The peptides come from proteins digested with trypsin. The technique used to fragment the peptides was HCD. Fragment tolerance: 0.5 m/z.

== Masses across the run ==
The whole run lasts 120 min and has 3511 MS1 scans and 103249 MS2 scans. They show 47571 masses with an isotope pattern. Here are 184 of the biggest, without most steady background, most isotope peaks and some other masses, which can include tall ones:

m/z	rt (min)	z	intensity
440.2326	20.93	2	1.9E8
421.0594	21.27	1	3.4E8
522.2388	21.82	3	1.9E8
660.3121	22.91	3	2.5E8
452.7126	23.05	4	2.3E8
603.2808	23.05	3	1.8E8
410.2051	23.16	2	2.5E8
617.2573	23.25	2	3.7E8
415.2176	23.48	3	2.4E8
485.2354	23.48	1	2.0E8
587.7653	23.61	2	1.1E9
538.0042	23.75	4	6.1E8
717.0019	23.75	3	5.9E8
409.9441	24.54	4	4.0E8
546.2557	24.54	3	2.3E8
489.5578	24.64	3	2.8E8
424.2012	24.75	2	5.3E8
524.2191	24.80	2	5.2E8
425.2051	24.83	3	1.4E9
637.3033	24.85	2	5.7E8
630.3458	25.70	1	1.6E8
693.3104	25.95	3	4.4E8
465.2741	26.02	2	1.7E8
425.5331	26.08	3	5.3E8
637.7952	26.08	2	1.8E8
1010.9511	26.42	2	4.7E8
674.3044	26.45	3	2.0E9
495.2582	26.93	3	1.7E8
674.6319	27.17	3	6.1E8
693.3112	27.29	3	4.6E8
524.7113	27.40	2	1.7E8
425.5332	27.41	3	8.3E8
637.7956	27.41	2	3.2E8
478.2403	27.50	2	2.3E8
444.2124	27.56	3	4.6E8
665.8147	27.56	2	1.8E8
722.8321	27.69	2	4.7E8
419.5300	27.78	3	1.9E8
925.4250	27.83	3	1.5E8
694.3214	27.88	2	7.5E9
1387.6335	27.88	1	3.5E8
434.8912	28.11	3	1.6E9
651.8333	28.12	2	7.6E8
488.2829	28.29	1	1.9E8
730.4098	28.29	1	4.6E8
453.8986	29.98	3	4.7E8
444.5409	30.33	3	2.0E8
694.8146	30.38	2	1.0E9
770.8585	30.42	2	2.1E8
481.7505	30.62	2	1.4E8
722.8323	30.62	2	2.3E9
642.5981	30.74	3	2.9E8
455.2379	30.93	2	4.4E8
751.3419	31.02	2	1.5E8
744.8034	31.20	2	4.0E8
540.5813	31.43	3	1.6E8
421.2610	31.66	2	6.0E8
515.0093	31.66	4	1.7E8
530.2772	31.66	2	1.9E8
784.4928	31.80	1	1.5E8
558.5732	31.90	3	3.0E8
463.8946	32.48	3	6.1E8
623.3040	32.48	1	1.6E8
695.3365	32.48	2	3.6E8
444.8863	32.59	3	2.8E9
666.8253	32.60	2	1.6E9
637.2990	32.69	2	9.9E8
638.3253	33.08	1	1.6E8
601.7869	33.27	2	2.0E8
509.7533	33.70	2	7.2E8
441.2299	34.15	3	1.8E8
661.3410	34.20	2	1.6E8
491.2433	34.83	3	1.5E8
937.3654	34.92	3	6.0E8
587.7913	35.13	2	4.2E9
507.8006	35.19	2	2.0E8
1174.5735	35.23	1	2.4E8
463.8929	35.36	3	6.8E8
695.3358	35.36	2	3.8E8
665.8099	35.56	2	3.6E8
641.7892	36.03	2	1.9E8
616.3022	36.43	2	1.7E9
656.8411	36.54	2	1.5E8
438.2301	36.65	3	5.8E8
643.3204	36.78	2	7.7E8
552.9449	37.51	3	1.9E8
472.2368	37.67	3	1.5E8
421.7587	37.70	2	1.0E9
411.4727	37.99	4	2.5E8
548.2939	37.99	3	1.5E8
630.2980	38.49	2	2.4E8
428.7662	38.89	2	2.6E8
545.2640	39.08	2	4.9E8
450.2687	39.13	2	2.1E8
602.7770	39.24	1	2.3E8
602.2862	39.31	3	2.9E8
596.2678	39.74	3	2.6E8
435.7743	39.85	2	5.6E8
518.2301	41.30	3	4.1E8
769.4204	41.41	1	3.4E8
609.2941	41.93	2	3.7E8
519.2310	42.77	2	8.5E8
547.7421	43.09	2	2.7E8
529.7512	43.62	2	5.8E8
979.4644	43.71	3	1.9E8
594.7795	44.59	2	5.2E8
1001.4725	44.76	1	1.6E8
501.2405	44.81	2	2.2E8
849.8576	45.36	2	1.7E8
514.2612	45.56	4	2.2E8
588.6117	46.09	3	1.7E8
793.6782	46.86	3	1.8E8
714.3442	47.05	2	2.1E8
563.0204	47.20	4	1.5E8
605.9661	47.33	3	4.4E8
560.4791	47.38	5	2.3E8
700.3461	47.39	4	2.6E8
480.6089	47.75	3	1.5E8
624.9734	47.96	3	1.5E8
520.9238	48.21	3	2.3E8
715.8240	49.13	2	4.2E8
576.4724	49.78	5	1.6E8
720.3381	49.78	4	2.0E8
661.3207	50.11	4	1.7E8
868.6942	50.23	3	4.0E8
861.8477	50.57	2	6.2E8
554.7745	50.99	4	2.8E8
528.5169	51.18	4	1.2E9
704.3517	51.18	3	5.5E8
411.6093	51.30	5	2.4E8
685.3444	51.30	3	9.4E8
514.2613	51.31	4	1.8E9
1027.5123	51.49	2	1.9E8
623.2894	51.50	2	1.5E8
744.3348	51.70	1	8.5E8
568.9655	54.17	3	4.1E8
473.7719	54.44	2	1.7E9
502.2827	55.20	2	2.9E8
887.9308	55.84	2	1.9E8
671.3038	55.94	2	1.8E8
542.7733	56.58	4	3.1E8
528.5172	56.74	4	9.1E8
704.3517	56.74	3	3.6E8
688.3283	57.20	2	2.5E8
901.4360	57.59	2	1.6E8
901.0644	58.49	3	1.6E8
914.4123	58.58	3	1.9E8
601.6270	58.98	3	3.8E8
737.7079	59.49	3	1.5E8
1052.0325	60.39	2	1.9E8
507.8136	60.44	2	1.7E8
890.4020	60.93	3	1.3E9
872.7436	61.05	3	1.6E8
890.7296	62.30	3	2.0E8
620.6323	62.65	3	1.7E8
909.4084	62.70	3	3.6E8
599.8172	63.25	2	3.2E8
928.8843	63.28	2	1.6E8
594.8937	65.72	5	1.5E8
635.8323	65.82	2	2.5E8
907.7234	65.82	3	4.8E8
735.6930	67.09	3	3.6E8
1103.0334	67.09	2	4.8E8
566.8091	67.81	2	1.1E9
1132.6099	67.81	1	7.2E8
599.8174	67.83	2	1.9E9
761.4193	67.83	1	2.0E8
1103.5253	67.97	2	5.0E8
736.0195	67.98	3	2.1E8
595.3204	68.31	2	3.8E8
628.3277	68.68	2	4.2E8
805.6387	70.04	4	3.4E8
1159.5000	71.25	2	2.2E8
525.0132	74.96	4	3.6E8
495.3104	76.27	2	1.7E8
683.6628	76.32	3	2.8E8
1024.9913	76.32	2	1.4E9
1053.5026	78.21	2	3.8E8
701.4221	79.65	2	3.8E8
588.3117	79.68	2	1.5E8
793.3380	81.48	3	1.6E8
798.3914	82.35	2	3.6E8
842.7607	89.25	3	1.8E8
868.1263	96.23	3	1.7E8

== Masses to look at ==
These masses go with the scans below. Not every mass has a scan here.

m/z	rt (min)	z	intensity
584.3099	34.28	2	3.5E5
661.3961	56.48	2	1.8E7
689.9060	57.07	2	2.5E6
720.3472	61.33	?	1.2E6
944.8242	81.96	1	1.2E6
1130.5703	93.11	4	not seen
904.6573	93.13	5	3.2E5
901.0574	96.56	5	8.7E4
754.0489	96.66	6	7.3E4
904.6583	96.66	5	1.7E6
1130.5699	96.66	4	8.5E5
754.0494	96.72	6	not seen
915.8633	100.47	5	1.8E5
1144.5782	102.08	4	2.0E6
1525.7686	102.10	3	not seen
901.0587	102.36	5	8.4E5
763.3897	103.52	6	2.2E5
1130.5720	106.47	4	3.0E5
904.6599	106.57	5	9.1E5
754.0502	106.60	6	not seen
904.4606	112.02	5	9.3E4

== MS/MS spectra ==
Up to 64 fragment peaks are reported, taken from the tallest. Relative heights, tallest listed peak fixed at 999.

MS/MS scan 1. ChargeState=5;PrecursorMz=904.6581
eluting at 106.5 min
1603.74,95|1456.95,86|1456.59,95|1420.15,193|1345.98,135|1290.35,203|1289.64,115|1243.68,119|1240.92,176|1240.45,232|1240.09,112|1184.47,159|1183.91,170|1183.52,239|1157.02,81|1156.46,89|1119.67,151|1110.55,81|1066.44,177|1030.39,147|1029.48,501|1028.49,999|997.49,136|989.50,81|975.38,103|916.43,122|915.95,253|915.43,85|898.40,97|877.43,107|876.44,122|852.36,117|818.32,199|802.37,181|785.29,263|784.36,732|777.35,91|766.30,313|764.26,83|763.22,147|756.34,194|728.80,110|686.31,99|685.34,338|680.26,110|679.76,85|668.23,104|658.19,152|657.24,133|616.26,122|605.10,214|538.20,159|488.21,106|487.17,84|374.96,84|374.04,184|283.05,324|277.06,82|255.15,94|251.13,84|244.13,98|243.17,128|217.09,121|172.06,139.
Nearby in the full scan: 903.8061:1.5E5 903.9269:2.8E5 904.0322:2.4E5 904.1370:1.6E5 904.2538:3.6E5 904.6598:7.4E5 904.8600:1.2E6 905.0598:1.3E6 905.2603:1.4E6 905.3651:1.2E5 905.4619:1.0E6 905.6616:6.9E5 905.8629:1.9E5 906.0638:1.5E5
Match: LHTDAFVPGQPFELQFLVLEN[+0.9840]EYQVFVNSKPIC[+57.0215]QFAHR
Confidence in the match: possible, 50%
Other contenders: LHTDAFVPGQPFELQFLVLENEYQVFVNSKPIC[+57.0215]QFAHR with an M+1 precursor (unlikely, 20%); LHTDAFVPGQPFELQ[+0.9840]FLVLENEYQVFVNSKPIC[+57.0215]QFAHR (unlikely, 15%)
Annotation for the first candidate:
ion	m/z
y5	658.19
y6	818.32
y8	1028.49
y9	1156.46
y10	1243.68
y12	1456.59
y12^2	728.80
y13	1603.74
y13^2	802.37
y15^2	915.95
y16^2	997.49
y19^2	1183.91
y21^2	1290.35
y22^3	898.40
y23^2	1420.15
b2	251.13
b5	538.20
b6	685.34
b7	784.36
b10	1066.44
b14^2	777.35
b7-H2O	766.30
a7	756.34
y18^2 or y27^3	1119.67
b6 M+1	686.31
b7 M+1	785.29
y8 M+1	1029.48

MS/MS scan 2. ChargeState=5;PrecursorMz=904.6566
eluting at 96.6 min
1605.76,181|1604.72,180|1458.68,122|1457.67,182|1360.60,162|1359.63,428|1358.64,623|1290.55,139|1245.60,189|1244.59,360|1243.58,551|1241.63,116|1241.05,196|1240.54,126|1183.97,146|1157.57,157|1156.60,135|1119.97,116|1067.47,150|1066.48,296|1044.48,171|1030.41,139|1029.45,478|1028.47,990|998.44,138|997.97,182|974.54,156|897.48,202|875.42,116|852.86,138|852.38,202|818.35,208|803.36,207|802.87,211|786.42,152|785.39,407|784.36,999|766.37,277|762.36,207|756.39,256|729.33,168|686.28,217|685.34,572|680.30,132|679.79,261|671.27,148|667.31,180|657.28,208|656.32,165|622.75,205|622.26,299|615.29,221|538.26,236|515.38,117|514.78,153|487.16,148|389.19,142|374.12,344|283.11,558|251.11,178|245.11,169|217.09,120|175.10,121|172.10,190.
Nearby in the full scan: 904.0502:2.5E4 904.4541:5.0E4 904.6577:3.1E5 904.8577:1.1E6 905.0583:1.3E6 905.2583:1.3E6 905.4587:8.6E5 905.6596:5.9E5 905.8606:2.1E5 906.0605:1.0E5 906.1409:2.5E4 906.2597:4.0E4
Match: LHTDAFVPGQPFELQFLVLENEYQVFVN[+0.9840]SKPIC[+57.0215]QFAHR
Confidence in the match: probable, 95%
Other contenders: none
Annotation:
ion	m/z
y1	175.10
y6	818.35
y8	1028.47
y8^2	514.78
y9	1156.60
y10	1243.58
y10^2	622.26
y11	1358.64
y11^2	679.79
y12	1457.67
y12^2	729.33
y13	1604.72
y13^2	802.87
y14^2	852.38
y16^2	997.97
y19^2	1183.97
y20^2	1241.05
y21^2	1290.55
b2	251.11
b5	538.26
b6	685.34
b7	784.36
b10	1066.48
b12^2	656.32
b6-H2O	667.31
b7-H2O	766.37
a6	657.28
a7	756.39
b6 M+1	686.28
b7 M+1	785.39
y8 M+1	1029.45
b10 M+1	1067.47
y10 M+1	1244.59
y11 M+1	1359.63
y12 M+1	1458.68
y13 M+1	1605.76

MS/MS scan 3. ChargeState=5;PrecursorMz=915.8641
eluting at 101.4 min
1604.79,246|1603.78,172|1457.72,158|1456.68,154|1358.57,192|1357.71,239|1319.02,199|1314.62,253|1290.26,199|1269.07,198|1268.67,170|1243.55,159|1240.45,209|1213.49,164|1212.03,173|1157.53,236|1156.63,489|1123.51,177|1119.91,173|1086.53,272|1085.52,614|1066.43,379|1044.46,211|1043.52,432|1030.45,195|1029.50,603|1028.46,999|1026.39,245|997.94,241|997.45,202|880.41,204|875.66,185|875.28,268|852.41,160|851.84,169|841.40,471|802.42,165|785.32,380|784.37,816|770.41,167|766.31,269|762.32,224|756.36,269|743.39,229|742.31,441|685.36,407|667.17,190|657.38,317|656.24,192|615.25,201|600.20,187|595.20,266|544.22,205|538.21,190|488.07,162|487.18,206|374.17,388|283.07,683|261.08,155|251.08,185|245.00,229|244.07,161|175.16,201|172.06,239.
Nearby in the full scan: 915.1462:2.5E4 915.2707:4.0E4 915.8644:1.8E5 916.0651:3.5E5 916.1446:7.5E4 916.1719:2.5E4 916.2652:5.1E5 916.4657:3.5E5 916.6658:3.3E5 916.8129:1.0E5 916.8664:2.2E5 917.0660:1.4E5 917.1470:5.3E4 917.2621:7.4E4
Match: LHTDAFVPGQPFELQFLVLENE[+57.0215]YQVFVNSKPIC[+57.0215]QFAHR
Confidence in the match: unlikely, 35%
Other contenders: LHTDAFVPGQPFELQFLVLE[+57.0215]NEYQVFVNSKPIC[+57.0215]QFAHR (unlikely, 35%)
Annotation for the first candidate:
ion	m/z
y1	175.16
y8	1028.46
y9	1156.63
y10	1243.55
y11	1357.71
y12	1456.68
y13	1603.78
y16^2	997.45
y19^2	1212.03
y20^2	1269.07
y29^3	1213.49
b2	251.08
b5	538.21
b6	685.36
b7	784.37
b10	1066.43
b15^2	841.40
b7-H2O	766.31
a6	657.38
a7	756.36
y13^2 or y19-H2O^3	802.42
b7 M+1	785.32
y8 M+1	1029.50
y9 M+1	1157.53
y11 M+1	1358.57
y12 M+1	1457.72

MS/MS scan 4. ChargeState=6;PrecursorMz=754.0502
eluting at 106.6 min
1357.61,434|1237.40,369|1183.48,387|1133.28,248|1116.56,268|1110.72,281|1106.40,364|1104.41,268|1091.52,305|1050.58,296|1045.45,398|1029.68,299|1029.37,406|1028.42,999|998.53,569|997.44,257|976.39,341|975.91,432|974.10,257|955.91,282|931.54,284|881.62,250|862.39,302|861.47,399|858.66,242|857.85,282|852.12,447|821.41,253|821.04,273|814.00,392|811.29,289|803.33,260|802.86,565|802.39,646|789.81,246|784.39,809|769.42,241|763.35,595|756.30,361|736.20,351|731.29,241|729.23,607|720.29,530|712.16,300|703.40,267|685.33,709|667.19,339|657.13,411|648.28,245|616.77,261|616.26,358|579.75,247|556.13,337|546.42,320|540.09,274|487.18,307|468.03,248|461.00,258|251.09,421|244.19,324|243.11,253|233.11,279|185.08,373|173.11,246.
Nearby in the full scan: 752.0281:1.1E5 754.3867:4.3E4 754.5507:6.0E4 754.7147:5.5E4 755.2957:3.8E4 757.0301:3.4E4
Match: LHTDAFVPGQPFELQFLVLENEYQVFVNSKPIC[+57.0215]QFAHR with an M+1 precursor
Confidence in the match: possible, 55%
Other contenders: LHTDAFVPGQPFELQ[+0.9840]FLVLENEYQVFVNSKPIC[+57.0215]QFAHR (unlikely, 15%); LHTDAFVPGQ[+0.9840]PFELQFLVLENEYQVFVNSKPIC[+57.0215]QFAHR (unlikely, 5%); LHTDAFVPGQPFELQFLVLEN[+0.9840]EYQVFVNSKPIC[+57.0215]QFAHR (unlikely, 5%)
Annotation for the first candidate:
ion	m/z
y7	931.54
y8	1028.42
y11	1357.61
y13^2	802.39
y14^2	852.12
y16^2	997.44
y19^2	1183.48
b2	251.09
b6	685.33
b7	784.39
b13^2	720.29
b2-H2O	233.11
y8 M+1	1029.37

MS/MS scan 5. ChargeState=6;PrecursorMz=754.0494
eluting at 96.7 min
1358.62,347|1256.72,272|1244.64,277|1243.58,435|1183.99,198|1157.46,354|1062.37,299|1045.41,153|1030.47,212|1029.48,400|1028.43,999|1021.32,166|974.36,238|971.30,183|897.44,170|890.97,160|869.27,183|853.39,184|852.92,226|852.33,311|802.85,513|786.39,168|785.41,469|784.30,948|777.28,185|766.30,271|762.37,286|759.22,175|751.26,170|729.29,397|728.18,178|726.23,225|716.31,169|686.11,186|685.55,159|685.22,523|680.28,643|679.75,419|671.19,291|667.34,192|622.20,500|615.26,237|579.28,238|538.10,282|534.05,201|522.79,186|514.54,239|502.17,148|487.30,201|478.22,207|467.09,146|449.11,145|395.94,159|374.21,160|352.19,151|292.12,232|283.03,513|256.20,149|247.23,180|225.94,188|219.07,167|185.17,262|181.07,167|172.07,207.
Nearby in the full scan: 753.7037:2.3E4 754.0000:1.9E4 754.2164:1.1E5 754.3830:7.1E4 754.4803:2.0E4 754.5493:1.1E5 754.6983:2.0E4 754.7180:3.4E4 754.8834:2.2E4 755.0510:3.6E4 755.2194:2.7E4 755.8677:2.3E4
Same neutral mass as scan 2, in a different charge state and at about the same time. The peaks in common include that scan's y10, y10^2, y11, y11^2, y12^2, y13^2, y14^2 and y19^2.
Match: LHTDAFVPGQPFELQFLVLENEYQVFVN[+0.9840]SKPIC[+57.0215]QFAHR
Confidence in the match: likely, 80%
Other contenders: LHTDAFVPGQPFELQFLVLENEYQVFVNSKPIC[+57.0215]Q[+0.9840]FAHR (unlikely, 10%)
Annotation for the first candidate:
ion	m/z
y8	1028.43
y10	1243.58
y10^2	622.20
y11	1358.62
y11^2	680.28
y12^2	729.29
y13^2	802.85
y14^2	852.33
y19^2	1183.99
b3	352.19
b4	467.09
b5	538.10
b6	685.22
b7	784.30
b14^2	777.28
b4-H2O	449.11
b7-H2O	766.30
p-H2O^6	751.26
b7 M+1	785.41
y8 M+1	1029.48
y10 M+1	1244.64

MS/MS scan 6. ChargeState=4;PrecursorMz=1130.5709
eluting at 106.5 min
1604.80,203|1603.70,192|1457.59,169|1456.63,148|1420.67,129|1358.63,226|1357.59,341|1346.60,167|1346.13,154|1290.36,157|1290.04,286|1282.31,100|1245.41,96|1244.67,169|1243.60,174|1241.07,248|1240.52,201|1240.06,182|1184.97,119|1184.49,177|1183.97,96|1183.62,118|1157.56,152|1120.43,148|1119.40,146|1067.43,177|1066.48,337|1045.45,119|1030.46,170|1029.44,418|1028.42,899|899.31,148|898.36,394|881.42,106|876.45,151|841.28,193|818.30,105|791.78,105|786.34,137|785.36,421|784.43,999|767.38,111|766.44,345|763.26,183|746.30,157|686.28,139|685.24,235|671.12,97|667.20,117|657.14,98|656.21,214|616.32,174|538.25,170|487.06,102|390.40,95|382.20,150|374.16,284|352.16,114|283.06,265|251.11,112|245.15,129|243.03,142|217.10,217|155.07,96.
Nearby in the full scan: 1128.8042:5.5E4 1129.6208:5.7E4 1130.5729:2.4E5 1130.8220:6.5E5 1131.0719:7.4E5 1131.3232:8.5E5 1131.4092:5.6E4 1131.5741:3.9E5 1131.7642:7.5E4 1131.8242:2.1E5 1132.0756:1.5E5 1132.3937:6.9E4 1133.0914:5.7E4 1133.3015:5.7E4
Match: LHTDAFVPGQPFELQFLVLENEYQVFVN[+0.9840]SKPIC[+57.0215]QFAHR
Confidence in the match: possible, 40%
Other contenders: LHTDAFVPGQPFELQFLVLEN[+0.9840]EYQVFVNSKPIC[+57.0215]QFAHR (unlikely, 20%); LHTDAFVPGQ[+0.9840]PFELQFLVLENEYQVFVNSKPIC[+57.0215]QFAHR (unlikely, 5%); LHTDAFVPGQPFELQFLVLENEYQ[+0.9840]VFVNSKPIC[+57.0215]QFAHR (unlikely, 5%)
Annotation for the first candidate:
ion	m/z
y6	818.30
y8	1028.42
y10	1243.60
y11	1358.63
y12	1457.59
y13	1604.80
y19^2	1184.49
y20^2	1241.07
y21^2	1290.04
y22^2	1346.60
y22^3	898.36
y23^2	1420.67
b2	251.11
b3	352.16
b5	538.25
b6	685.24
b7	784.43
b8	881.42
b10	1066.48
b6-H2O	667.20
b7-H2O	766.44
b7-H2O M+1	767.38
b7 M+1	785.36
y8 M+1	1029.44
b10 M+1	1067.43
y10 M+1	1244.67

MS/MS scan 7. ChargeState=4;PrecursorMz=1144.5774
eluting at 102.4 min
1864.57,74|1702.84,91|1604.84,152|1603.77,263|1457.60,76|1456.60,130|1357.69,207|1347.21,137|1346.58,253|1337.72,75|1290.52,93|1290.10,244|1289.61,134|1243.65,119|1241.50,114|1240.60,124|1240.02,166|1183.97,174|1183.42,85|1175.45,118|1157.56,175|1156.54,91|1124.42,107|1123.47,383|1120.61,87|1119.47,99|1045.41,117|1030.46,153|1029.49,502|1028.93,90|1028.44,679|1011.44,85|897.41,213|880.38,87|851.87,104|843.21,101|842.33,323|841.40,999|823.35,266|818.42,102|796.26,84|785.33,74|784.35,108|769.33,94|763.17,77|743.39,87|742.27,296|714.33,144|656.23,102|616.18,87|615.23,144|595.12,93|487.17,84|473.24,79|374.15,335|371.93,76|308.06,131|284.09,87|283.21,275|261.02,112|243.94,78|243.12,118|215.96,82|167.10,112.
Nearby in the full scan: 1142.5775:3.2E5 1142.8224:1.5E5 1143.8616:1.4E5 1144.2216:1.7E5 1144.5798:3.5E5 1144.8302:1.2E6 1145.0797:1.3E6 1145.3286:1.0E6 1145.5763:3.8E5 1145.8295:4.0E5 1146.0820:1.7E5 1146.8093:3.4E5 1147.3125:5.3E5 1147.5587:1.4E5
Relative to scan 2, this peptide measures about 56.03 Da heavier. Recurring here: scan 2's y6, y8, y9, y10, y19^2 and y21^2.
Match: LH[+57.0215]TDAFVPGQPFELQFLVLENEYQVFVNSKPIC[+57.0215]QFAHR
Confidence in the match: possible, 55%
Other contenders: [+57.0215]-LHTDAFVPGQPFELQFLVLENEYQVFVNSKPIC[+57.0215]QFAHR (unlikely, 15%)
Annotation for the first candidate:
ion	m/z
y6	818.42
y8	1028.44
y9	1156.54
y10	1243.65
y11	1357.69
y12	1456.60
y13	1603.77
y14	1702.84
y14^2	851.87
y19^2	1183.97
y20^2	1240.02
y21^2	1290.10
y22^2	1346.58
b2	308.06
b5	595.12
b6	742.27
b6^2	371.93
b7	841.40
b10	1123.47
y8-NH3	1011.44
b7-H2O	823.35
a6	714.33
y27^3 or y18^2	1119.47
b6 M+1	743.39
b7 M+1	842.33
b10 M+1	1124.42
y12 M+1	1457.60

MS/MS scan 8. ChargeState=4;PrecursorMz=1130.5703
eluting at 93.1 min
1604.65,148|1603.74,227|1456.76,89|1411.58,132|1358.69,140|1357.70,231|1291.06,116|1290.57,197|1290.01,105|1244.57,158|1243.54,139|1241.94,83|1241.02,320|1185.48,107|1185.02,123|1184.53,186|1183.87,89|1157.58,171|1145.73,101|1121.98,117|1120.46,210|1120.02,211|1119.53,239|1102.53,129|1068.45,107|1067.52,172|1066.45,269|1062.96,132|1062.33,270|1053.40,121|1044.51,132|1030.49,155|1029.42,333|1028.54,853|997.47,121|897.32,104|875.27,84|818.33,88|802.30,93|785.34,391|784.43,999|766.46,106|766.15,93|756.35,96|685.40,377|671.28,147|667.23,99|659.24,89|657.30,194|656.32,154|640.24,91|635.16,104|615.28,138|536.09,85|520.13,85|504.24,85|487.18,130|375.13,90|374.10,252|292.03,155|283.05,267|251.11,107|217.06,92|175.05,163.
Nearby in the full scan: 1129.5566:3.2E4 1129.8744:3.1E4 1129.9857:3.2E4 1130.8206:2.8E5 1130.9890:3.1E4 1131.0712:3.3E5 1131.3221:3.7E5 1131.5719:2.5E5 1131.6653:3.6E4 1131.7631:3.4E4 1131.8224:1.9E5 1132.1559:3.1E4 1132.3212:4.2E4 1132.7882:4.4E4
Same neutral mass as scan 2, in a different charge state, but 3 min earlier. A modification may sit on another residue here, which would move the fragments between the two sites. The peaks in common include scan 2's b10, b12^2, y1, y6, y8, y10, y20^2 and y21^2.
Match: LHTDAFVPGQPFELQFLVLEN[+0.9840]EYQVFVNSKPIC[+57.0215]QFAHR
Confidence in the match: likely, 75%
Other contenders: none
Annotation:
ion	m/z
y1	175.05
y6	818.33
y8	1028.54
y10	1243.54
y11	1357.70
y12	1456.76
y13	1603.74
y17^2	1062.33
y19^2	1184.53
y20^2	1241.02
y21^2	1290.57
b2	251.11
b6	685.40
b7	784.43
b10	1066.45
b12^2	656.32
b7-H2O	766.46
y18^2 or y27^3	1119.53
b7 M+1	785.34
y8 M+1	1029.42
b10 M+1	1067.52
y11 M+1	1358.69
y13 M+1	1604.65

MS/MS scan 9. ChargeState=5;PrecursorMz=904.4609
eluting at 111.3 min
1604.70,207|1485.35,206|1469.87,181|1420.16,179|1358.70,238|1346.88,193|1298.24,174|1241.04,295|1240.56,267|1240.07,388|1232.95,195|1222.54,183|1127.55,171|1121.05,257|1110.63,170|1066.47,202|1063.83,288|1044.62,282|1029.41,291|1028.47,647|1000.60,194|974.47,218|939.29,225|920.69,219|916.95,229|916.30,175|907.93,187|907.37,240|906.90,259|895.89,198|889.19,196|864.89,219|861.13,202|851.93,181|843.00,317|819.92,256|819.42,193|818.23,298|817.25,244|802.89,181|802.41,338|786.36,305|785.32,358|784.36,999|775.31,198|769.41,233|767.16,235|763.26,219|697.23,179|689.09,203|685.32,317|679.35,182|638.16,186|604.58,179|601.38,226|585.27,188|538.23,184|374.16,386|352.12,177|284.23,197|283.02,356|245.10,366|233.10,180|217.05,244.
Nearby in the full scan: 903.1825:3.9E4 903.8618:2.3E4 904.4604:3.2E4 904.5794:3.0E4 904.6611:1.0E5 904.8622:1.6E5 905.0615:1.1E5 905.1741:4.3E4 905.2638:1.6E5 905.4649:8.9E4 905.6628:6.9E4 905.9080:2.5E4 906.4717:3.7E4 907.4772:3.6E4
Relative to scan 2, the neutral mass is about 0.98 Da lighter. The peaks in common include that scan's b6, b7, b10, y6, y8, y11^2, y13^2 and y14^2.
Match: LHTDAFVPGQPFELQFLVLENEYQVFVNSKPIC[+57.0215]QFAHR
Confidence in the match: probable, 90%
Other contenders: none
Annotation:
ion	m/z
y6	818.23
y8	1028.47
y11^2	679.35
y13^2	802.41
y14^2	851.93
y20^2	1240.07
y23^2	1420.16
y26^2	1604.70
b3	352.12
b5	538.23
b6	685.32
b7	784.36
b10	1066.47
b2-H2O	233.10
b7 M+1	785.32
y6 M+1	819.42
y8 M+1	1029.41

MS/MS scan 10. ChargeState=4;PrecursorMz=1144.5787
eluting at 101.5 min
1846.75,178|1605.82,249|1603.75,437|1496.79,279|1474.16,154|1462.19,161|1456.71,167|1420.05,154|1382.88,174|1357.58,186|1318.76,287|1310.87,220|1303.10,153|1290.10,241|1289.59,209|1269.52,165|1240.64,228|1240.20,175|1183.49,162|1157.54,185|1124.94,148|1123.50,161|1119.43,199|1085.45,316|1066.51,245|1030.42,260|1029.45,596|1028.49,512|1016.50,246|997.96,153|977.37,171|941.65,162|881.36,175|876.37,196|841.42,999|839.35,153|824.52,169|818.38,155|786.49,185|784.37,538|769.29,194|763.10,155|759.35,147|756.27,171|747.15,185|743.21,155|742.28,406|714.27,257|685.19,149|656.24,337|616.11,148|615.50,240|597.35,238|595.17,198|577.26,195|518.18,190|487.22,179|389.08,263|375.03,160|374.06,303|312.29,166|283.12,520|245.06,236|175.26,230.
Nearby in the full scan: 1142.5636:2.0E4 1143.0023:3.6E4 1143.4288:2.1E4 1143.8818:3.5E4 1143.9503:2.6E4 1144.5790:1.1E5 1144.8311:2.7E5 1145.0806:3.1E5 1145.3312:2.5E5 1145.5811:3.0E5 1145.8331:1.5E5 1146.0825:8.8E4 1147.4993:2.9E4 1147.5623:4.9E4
Match: unassigned

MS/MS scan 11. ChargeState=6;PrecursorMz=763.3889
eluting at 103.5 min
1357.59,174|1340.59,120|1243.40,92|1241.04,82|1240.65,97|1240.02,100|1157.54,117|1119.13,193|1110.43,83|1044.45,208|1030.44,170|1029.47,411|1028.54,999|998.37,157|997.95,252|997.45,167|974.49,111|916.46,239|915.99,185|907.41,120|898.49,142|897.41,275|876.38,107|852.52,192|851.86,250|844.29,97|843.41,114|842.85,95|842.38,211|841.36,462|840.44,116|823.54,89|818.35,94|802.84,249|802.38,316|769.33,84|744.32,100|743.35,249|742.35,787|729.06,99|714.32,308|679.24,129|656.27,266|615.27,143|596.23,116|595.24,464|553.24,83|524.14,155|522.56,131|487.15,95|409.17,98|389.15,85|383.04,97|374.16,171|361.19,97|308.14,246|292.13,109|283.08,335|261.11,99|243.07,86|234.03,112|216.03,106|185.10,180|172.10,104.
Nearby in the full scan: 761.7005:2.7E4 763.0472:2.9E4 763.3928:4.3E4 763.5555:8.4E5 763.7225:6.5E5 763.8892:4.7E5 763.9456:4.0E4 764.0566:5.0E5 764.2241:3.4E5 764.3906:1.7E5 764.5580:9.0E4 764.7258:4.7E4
Against scan 9, this peptide measures about 57.02 Da heavier. Recurring here: scan 9's y6, y8 and y13^2. Shifted by that mass: that scan's b3 to 409.17, b5 to 595.24, b6 to 742.35, b7 to 841.36.
Match: [+57.0215]-LHTDAFVPGQPFELQFLVLENEYQVFVNSKPIC[+57.0215]QFAHR
Confidence in the match: likely, 70%
Other contenders: LH[+57.0215]TDAFVPGQPFELQFLVLENEYQVFVNSKPIC[+57.0215]QFAHR (unlikely, 5%)
Annotation for the first candidate:
ion	m/z
y3	383.04
y6	818.35
y8	1028.54
y11	1357.59
y12^2	729.06
y13^2	802.38
y15^2	915.99
y16^2	997.45
b2	308.14
b3	409.17
b4	524.14
b5	595.24
b6	742.35
b7	841.36
y11-NH3	1340.59
a6	714.32
b5 M+1	596.23
b6 M+1	743.35
b7 M+1	842.38
y8 M+1	1029.47

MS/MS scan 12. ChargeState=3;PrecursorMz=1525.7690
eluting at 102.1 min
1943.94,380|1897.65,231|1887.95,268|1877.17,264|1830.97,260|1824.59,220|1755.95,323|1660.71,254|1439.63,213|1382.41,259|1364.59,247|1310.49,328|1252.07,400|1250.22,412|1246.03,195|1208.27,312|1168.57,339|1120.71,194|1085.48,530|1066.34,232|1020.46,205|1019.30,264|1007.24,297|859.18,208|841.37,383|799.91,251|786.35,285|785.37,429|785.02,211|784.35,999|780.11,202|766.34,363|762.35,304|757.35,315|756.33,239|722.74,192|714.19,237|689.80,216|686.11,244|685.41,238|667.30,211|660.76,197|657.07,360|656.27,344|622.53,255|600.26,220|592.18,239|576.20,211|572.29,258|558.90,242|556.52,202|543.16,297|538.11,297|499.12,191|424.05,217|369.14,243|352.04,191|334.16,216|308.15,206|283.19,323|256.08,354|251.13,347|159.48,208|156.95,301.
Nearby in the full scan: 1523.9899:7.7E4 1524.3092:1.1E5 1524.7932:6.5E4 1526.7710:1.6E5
Match: LHTDAFVPGQPFELQFLVLENEYQVFVNSKPIC[+57.0215]QFAH[+57.0215]R
Confidence in the match: possible, 40%
Other contenders: none
Annotation:
ion	m/z
y2	369.14
y8	1085.48
y8^2	543.16
y12^2	757.35
y13	1660.71
y15	1887.95
b2	251.13
b5	538.11
b6	685.41
b7	784.35
b12	1310.49
b12^2	656.27
b13	1439.63
b15^2	841.37
b3-H2O	334.16
b6-H2O	667.30
b7-H2O	766.34
a7	756.33
b3 or y2-NH3	352.04

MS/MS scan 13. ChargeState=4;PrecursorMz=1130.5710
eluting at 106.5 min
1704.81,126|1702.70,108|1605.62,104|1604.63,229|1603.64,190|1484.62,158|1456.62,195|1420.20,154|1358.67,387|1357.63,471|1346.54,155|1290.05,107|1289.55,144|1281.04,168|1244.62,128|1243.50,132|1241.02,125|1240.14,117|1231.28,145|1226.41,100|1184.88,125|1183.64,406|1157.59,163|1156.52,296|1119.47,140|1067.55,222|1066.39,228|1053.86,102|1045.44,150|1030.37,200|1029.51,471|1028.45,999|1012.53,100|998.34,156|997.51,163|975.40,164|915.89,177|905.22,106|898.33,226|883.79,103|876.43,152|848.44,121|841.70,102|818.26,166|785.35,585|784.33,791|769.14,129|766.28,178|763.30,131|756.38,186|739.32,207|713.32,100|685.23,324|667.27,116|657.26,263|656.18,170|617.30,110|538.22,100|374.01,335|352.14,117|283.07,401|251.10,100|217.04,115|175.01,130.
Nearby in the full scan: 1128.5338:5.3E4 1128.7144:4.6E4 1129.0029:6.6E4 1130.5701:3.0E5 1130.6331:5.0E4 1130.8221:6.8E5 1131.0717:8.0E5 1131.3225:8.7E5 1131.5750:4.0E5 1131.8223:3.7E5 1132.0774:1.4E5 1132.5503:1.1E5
Match: LHTDAFVPGQPFELQFLVLEN[+0.9840]EYQVFVNSKPIC[+57.0215]QFAHR
Confidence in the match: unlikely, 35%
Other contenders: LHTDAFVPGQ[+0.9840]PFELQFLVLENEYQVFVNSKPIC[+57.0215]QFAHR (unlikely, 25%); LHTDAFVPGQPFELQFLVLENEYQVFVNSKPIC[+57.0215]QFAHR with an M+1 precursor (unlikely, 15%); LHTDAFVPGQPFELQ[+0.9840]FLVLENEYQVFVNSKPIC[+57.0215]QFAHR (unlikely, 15%)
Annotation for the first candidate:
ion	m/z
y1	175.01
y6	818.26
y8	1028.45
y9	1156.52
y10	1243.50
y11	1357.63
y12	1456.62
y13	1603.64
y14	1702.70
y15^2	915.89
y16^2	997.51
y19^2	1183.64
y20^2	1241.02
y21^2	1290.05
y22^2	1346.54
y22^3	898.33
y23^2	1420.20
y24^2	1484.62
b2	251.10
b3	352.14
b5	538.22
b6	685.23
b7	784.33
b10	1066.39
y21-H2O^2	1281.04
b6-H2O	667.27
b7-H2O	766.28
a6	657.26
y18^2 or y27^3	1119.47
y8 M+1	1029.51
y9 M+1	1157.59
y10 M+1	1244.62
y11 M+1	1358.67

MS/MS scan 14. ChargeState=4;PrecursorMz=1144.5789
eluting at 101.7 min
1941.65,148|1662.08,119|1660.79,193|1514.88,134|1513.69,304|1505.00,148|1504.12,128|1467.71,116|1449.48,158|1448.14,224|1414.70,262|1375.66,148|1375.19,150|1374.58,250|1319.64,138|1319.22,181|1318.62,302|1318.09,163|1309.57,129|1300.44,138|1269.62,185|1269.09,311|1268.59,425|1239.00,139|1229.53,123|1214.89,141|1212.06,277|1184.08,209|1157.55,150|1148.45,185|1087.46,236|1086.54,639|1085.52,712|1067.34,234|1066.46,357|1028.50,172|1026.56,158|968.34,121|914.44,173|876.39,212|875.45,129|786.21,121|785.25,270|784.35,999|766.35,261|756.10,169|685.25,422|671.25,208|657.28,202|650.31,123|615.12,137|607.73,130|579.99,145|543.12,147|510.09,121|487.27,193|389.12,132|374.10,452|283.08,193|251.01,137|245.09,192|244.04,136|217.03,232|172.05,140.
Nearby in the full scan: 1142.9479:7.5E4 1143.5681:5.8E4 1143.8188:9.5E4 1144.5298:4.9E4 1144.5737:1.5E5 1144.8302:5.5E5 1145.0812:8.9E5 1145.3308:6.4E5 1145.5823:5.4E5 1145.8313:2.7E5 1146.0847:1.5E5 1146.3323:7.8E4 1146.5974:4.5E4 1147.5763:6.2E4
Match: LHTDAFVPGQPFELQFLVLENEYQVFVNSKPIC[+57.0215]QFAH[+57.0215]R
Confidence in the match: unlikely, 35%
Other contenders: none
Annotation:
ion	m/z
y6	875.45
y8	1085.52
y11	1414.70
y12	1513.69
y13	1660.79
y19^2	1212.06
y20^2	1268.59
y21^2	1318.62
y22^2	1374.58
y23^2	1448.14
b2	251.01
b6	685.25
b7	784.35
b10	1066.46
b16^2	914.44
b37^3	1467.71
b7-H2O	766.35
a6	657.28
y21-NH3^2 or y21-H2O^2	1309.57
b7 M+1	785.25
b10 M+1	1067.34
y12 M+1	1514.88

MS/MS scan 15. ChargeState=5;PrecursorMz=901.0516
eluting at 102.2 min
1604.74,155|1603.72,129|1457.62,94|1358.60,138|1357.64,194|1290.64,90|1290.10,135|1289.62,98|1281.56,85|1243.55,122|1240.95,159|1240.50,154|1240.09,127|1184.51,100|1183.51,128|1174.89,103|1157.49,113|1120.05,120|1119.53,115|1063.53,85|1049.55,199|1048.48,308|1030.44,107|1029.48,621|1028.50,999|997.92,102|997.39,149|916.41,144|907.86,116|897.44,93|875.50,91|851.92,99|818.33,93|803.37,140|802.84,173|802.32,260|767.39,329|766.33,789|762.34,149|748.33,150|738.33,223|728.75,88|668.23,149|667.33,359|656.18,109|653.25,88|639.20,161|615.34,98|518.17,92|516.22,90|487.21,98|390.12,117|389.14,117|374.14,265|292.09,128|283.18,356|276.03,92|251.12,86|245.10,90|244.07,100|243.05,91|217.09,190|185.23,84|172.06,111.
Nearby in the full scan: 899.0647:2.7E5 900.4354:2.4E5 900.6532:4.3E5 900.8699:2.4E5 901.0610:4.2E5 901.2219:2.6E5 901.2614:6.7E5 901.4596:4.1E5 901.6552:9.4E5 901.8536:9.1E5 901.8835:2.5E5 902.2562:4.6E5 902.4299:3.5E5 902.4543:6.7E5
Match: unidentified

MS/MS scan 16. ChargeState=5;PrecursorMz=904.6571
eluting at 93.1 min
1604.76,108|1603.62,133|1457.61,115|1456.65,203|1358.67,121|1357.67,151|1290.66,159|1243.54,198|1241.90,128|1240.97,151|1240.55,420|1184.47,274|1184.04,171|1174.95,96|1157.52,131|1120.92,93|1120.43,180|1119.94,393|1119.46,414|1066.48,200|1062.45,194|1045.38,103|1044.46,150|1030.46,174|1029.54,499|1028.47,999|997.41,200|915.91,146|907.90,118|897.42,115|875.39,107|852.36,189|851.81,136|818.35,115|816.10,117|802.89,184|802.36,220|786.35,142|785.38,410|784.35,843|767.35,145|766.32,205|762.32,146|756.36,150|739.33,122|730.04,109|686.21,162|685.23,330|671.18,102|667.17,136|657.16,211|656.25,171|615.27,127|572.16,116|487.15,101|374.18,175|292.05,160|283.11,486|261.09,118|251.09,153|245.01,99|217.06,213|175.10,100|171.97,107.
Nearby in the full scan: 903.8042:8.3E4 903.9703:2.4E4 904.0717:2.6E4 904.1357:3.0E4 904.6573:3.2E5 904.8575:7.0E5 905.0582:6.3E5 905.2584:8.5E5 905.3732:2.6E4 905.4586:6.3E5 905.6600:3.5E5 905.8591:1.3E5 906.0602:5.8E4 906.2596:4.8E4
The same precursor as scan 2, but 3 min earlier. A modification may sit on another residue here, which would move the fragments between the two sites. The peaks in common include that scan's b7, b10, b12^2, y1, y6, y8, y10 and y20^2.
Match: LHTDAFVPGQPFELQFLVLEN[+0.9840]EYQVFVNSKPIC[+57.0215]QFAHR
Confidence in the match: likely, 80%
Other contenders: LHTDAFVPGQPFELQFLVLENEYQVFVN[+0.9840]SKPIC[+57.0215]QFAHR (unlikely, 10%)
Annotation for the first candidate:
ion	m/z
y1	175.10
y6	818.35
y8	1028.47
y10	1243.54
y11	1357.67
y12	1456.65
y13	1603.62
y13^2	802.36
y15^2	915.91
y16^2	997.41
y19^2	1184.47
y20^2	1240.55
b2	251.09
b6	685.23
b7	784.35
b10	1066.48
b12^2	656.25
y19-H2O^2	1174.95
b6-H2O	667.17
b7-H2O	766.32
a7	756.36
y18^2 or y27^3	1119.46
b6 M+1	686.21
b7 M+1	785.38
y8 M+1	1029.54
y11 M+1	1358.67
y12 M+1	1457.61
y13 M+1	1604.76

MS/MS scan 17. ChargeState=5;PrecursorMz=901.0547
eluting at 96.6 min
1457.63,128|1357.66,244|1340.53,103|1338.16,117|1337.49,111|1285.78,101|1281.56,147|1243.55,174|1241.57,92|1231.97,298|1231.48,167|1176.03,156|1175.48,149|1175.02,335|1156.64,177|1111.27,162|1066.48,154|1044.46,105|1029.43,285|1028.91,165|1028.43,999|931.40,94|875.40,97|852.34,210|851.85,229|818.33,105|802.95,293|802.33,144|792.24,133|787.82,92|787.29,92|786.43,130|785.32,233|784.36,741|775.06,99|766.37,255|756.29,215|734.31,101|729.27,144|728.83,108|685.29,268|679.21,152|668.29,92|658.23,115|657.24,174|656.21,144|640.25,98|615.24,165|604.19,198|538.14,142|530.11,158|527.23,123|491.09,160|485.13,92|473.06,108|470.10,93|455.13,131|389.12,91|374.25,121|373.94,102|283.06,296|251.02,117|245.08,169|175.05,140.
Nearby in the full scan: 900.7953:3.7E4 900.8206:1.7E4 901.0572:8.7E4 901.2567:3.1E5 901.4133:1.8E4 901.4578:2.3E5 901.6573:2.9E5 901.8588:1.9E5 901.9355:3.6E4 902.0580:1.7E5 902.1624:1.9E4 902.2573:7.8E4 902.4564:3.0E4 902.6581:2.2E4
Match: LHTDAFVPGQPFELQFLVLEN[-17.0265]EYQVFVNSKPIC[+57.0215]QFAHR
Confidence in the match: possible, 40%
Other contenders: LHTDAFVPGQPFELQFLVLENEYQ[-17.0265]VFVNSKPIC[+57.0215]QFAHR (unlikely, 30%)
Annotation for the first candidate:
ion	m/z
y1	175.05
y4	530.11
y6	818.33
y7	931.40
y8	1028.43
y9	1156.64
y10	1243.55
y11	1357.66
y12^2	728.83
y13^2	802.33
y19^2	1175.02
y20^2	1231.48
y21^2	1281.56
y22^2	1338.16
b2	251.02
b5	538.14
b6	685.29
b7	784.36
b10	1066.48
y5-H2O	640.25
b7-H2O	766.37
b7 M+1	785.32

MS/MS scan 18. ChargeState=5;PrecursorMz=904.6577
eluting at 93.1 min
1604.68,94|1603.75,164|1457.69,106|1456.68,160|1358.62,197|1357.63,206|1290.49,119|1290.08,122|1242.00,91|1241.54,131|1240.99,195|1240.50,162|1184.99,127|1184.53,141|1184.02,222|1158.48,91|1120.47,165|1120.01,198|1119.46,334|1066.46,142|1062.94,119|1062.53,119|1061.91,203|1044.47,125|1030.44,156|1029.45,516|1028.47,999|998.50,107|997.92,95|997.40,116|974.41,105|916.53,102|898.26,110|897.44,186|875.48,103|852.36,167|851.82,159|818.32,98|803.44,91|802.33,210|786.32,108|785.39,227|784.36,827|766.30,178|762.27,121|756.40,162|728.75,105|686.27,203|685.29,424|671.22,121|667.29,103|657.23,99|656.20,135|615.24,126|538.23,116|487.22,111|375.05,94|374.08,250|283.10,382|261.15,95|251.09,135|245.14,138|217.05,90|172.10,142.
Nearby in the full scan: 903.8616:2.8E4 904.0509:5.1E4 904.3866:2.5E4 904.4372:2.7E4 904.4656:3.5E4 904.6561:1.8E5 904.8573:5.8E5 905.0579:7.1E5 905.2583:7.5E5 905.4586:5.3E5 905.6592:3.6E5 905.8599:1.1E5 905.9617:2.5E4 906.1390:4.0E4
The same precursor as scan 2, but 4 min earlier. A modification may sit on another residue here, which would move the fragments between the two sites. Shared peaks include that scan's b6, b7, b10, y6, y8, y16^2, y19^2 and y21^2.
Match: LHTDAFVPGQPFELQFLVLENEYQ[+0.9840]VFVNSKPIC[+57.0215]QFAHR
Confidence in the match: likely, 70%
Other contenders: LHTDAFVPGQPFELQFLVLEN[+0.9840]EYQVFVNSKPIC[+57.0215]QFAHR (unlikely, 25%)
Annotation for the first candidate:
ion	m/z
y6	818.32
y8	1028.47
y11	1357.63
y12	1456.68
y13	1603.75
y13^2	802.33
y15^2	916.53
y16^2	997.92
y17^2	1062.53
y19^2	1184.02
y20^2	1240.50
y21^2	1290.08
b2	251.09
b5	538.23
b6	685.29
b7	784.36
b10	1066.46
b6-H2O	667.29
b7-H2O	766.30
a7	756.40
y18^2 or y27^3	1119.46
b6 M+1	686.27
b7 M+1	785.39
y8 M+1	1029.45
y11 M+1	1358.62
y12 M+1	1457.69
y13 M+1	1604.68

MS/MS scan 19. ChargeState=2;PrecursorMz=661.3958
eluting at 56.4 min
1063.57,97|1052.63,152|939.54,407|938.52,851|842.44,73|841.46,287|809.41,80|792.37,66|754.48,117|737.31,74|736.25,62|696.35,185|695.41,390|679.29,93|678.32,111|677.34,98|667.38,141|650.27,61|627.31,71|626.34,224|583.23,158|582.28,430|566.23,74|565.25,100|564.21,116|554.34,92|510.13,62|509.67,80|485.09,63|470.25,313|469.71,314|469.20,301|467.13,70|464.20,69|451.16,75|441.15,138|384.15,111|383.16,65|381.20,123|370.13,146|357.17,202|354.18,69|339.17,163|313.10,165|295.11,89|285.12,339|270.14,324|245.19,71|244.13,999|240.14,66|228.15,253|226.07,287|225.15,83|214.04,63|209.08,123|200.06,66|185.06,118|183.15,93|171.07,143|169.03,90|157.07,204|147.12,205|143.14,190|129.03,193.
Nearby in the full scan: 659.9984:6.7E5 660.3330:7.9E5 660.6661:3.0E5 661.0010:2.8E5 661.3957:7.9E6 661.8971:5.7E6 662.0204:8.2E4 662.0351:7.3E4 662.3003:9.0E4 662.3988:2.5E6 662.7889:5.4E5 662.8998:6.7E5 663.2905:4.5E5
Match: VGLNPSQGVLLPK
Confidence in the match: confident, 99%
Other contenders: none
Annotation:
ion	m/z
y1	147.12
y2	244.13
y3	357.17
y4	470.25
y6	626.34
y7	754.48
y8	841.46
y9	938.52
y9^2	469.71
y10	1052.63
b2	157.07
b3	270.14
b4	384.15
b7	696.35
y2-H2O	226.07
y3-H2O	339.17
b5-NH3	464.20
b7-H2O	678.32
b8-NH3	736.25
a2 or y1-H2O	129.03
y6 M+1	627.31
y8 M+1	842.44
y9 M+1	939.54

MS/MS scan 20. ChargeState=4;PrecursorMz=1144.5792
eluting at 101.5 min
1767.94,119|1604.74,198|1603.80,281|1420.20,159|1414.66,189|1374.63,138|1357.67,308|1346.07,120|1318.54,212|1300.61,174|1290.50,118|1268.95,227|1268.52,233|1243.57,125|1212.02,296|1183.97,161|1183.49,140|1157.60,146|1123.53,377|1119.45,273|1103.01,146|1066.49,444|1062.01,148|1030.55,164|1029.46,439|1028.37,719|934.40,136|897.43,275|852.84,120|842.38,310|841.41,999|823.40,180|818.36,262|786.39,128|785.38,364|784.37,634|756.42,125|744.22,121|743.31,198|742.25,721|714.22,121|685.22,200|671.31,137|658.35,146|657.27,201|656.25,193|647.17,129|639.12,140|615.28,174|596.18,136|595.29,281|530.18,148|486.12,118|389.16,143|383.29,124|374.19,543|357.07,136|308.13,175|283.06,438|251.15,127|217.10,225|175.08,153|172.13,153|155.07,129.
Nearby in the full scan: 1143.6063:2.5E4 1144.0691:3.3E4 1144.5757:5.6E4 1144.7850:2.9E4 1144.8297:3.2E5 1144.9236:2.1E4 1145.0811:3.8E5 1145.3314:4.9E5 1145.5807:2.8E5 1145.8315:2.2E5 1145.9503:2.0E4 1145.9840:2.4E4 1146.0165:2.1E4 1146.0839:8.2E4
Match: LH[+57.0215]TDAFVPGQPFELQFLVLENEYQVFVNSKPIC[+57.0215]QFAHR
Confidence in the match: possible, 40%
Other contenders: [+57.0215]-LHTDAFVPGQPFELQFLVLENEYQVFVNSKPIC[+57.0215]QFAHR (unlikely, 20%); LHTD[+57.0215]AFVPGQPFELQFLVLENEYQVFVNSKPIC[+57.0215]QFAHR (unlikely, 10%)
Annotation for the first candidate:
ion	m/z
y1	175.08
y3	383.29
y4	530.18
y5	658.35
y6	818.36
y8	1028.37
y10	1243.57
y11	1357.67
y13	1603.80
y17^2	1062.01
y23^2	1420.20
b2	308.13
b2^2	155.07
b5	595.29
b6	742.25
b7	841.41
b10	1123.53
b7-H2O	823.40
y27^3 or y18^2	1119.45
y19^2 or b30^3	1183.49
b5 M+1	596.18
b6 M+1	743.31
b7 M+1	842.38
y8 M+1	1029.46

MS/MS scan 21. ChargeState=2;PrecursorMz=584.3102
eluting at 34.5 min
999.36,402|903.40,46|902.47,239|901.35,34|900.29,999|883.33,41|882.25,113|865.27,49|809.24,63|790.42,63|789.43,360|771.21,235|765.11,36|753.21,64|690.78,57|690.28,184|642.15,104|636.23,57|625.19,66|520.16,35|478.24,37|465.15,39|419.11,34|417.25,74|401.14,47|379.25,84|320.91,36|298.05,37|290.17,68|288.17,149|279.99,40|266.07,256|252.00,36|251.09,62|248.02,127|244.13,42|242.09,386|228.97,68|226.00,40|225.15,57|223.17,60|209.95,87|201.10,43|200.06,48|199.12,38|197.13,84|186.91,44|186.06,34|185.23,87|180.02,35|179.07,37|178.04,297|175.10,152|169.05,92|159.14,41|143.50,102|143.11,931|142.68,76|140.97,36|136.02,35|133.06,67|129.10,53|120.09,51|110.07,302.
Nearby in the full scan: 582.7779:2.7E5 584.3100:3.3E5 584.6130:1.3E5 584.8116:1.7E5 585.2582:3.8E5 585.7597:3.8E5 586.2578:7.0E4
Match: GAHLVSADELR
Confidence in the match: confident, 99%
Other contenders: none
Annotation:
ion	m/z
y1	175.10
y2	288.17
y3	417.25
y6	690.28
y7	789.43
y8	902.47
b2	129.10
b3	266.07
b4	379.25
b5	478.24
b7	636.23
b3-H2O	248.02
imm H	110.07
y7 M+1	790.42
y8 M+1	903.40

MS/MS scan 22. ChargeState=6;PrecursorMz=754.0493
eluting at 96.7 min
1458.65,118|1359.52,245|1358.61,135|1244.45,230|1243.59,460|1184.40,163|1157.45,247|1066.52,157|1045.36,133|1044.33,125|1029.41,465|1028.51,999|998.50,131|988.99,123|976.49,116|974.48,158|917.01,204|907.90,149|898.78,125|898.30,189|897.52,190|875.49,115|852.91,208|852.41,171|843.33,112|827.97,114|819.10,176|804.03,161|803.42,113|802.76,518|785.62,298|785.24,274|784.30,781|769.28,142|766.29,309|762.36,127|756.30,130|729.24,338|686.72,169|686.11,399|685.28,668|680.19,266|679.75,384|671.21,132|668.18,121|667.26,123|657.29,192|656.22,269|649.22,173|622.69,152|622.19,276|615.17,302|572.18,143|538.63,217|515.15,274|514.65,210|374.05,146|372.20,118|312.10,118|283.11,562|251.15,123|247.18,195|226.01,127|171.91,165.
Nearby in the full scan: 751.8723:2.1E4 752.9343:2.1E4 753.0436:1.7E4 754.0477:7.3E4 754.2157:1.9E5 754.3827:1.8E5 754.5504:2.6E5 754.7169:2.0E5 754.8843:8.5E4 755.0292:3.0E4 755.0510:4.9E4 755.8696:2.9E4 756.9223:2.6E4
Match: LHTDAFVPGQPFELQFLVLENEYQVFVNSKPIC[+57.0215]Q[+0.9840]FAHR
Confidence in the match: possible, 50%
Other contenders: LHTDAFVPGQPFELQFLVLENEYQVFVN[+0.9840]SKPIC[+57.0215]QFAHR (unlikely, 35%)
Annotation for the first candidate:
ion	m/z
y2	312.10
y8	1029.41
y8^2	515.15
y9	1157.45
y11	1358.61
y11^2	679.75
y12^2	729.24
y13^2	802.76
y14^2	852.41
y19^2	1184.40
b2	251.15
b6	685.28
b7	784.30
b10	1066.52
b12^2	656.22
b25^2	1458.65
b6-H2O	667.26
b7-H2O	766.29
a7	756.30
b7 M+1	785.24

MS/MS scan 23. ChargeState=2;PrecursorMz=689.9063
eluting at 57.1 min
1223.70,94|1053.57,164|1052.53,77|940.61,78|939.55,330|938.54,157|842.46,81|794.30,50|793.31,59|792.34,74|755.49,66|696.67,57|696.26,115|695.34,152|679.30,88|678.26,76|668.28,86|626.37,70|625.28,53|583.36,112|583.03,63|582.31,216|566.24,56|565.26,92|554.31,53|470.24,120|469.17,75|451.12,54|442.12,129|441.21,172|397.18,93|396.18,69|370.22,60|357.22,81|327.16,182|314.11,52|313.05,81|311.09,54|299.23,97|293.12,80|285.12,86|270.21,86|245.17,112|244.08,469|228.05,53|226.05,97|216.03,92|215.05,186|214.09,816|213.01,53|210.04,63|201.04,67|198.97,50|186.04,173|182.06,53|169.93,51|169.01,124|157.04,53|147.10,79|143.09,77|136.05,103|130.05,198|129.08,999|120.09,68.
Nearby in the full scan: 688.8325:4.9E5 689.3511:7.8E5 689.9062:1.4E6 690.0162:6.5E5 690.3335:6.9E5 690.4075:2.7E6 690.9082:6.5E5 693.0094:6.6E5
Compared with scan 19, the neutral mass is about 57.02 Da heavier. Shared peaks include that scan's y1, y2, y3, y4, y6, y9 and y10. Moved by the same mass: scan 19's b2 to 214.09, b3 to 327.16, b4 to 441.21.
Match: [+57.0215]-VGLNPSQGVLLPK
Confidence in the match: probable, 90%
Other contenders: none
Annotation:
ion	m/z
y1	147.10
y2	244.08
y3	357.22
y4	470.24
y6	626.37
y9	938.54
y10	1052.53
b1	157.04
b2	214.09
b3	327.16
b4	441.21
b6	625.28
y2-H2O	226.05
b8-H2O	792.34
a1	129.08
a2	186.04
a3	299.23

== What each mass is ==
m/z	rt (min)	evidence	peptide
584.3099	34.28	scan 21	GAHLVSADELR
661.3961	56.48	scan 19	VGLNPSQGVLLPK
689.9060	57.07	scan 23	[+57.0215]-VGLNPSQGVLLPK
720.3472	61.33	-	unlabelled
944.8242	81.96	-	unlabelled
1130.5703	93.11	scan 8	LHTDAFVPGQPFELQFLVLEN[+0.9840]EYQVFVNSKPIC[+57.0215]QFAHR (uncertain)
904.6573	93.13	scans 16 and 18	LHTDAFVPGQPFELQFLVLEN[+0.9840]EYQVFVNSKPIC[+57.0215]QFAHR (site uncertain)
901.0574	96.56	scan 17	LHTDAFVPGQPFELQFLVLEN[-17.0265]EYQVFVNSKPIC[+57.0215]QFAHR (only a guess)
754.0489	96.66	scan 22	LHTDAFVPGQPFELQFLVLENEYQVFVNSKPIC[+57.0215]Q[+0.9840]FAHR (site uncertain)
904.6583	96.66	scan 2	LHTDAFVPGQPFELQFLVLENEYQVFVN[+0.9840]SKPIC[+57.0215]QFAHR
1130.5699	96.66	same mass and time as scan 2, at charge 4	LHTDAFVPGQPFELQFLVLENEYQVFVN[+0.9840]SKPIC[+57.0215]QFAHR
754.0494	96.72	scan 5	LHTDAFVPGQPFELQFLVLENEYQVFVN[+0.9840]SKPIC[+57.0215]QFAHR (site uncertain)
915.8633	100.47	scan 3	LHTDAFVPGQPFELQFLVLENE[+57.0215]YQVFVNSKPIC[+57.0215]QFAHR (only a guess)
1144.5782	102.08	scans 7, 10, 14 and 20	LH[+57.0215]TDAFVPGQPFELQFLVLENEYQVFVNSKPIC[+57.0215]QFAHR (uncertain)
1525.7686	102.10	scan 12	LHTDAFVPGQPFELQFLVLENEYQVFVNSKPIC[+57.0215]QFAH[+57.0215]R (only a guess)
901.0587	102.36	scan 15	unlabelled
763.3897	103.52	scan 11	[+57.0215]-LHTDAFVPGQPFELQFLVLENEYQVFVNSKPIC[+57.0215]QFAHR (uncertain)
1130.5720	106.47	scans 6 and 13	LHTDAFVPGQPFELQFLVLENEYQVFVN[+0.9840]SKPIC[+57.0215]QFAHR (only a guess)
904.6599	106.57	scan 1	LHTDAFVPGQPFELQFLVLEN[+0.9840]EYQVFVNSKPIC[+57.0215]QFAHR (modification uncertain)
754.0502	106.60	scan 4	LHTDAFVPGQPFELQFLVLENEYQVFVNSKPIC[+57.0215]QFAHR with an M+1 precursor (modification uncertain)
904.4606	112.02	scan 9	LHTDAFVPGQPFELQFLVLENEYQVFVNSKPIC[+57.0215]QFAHR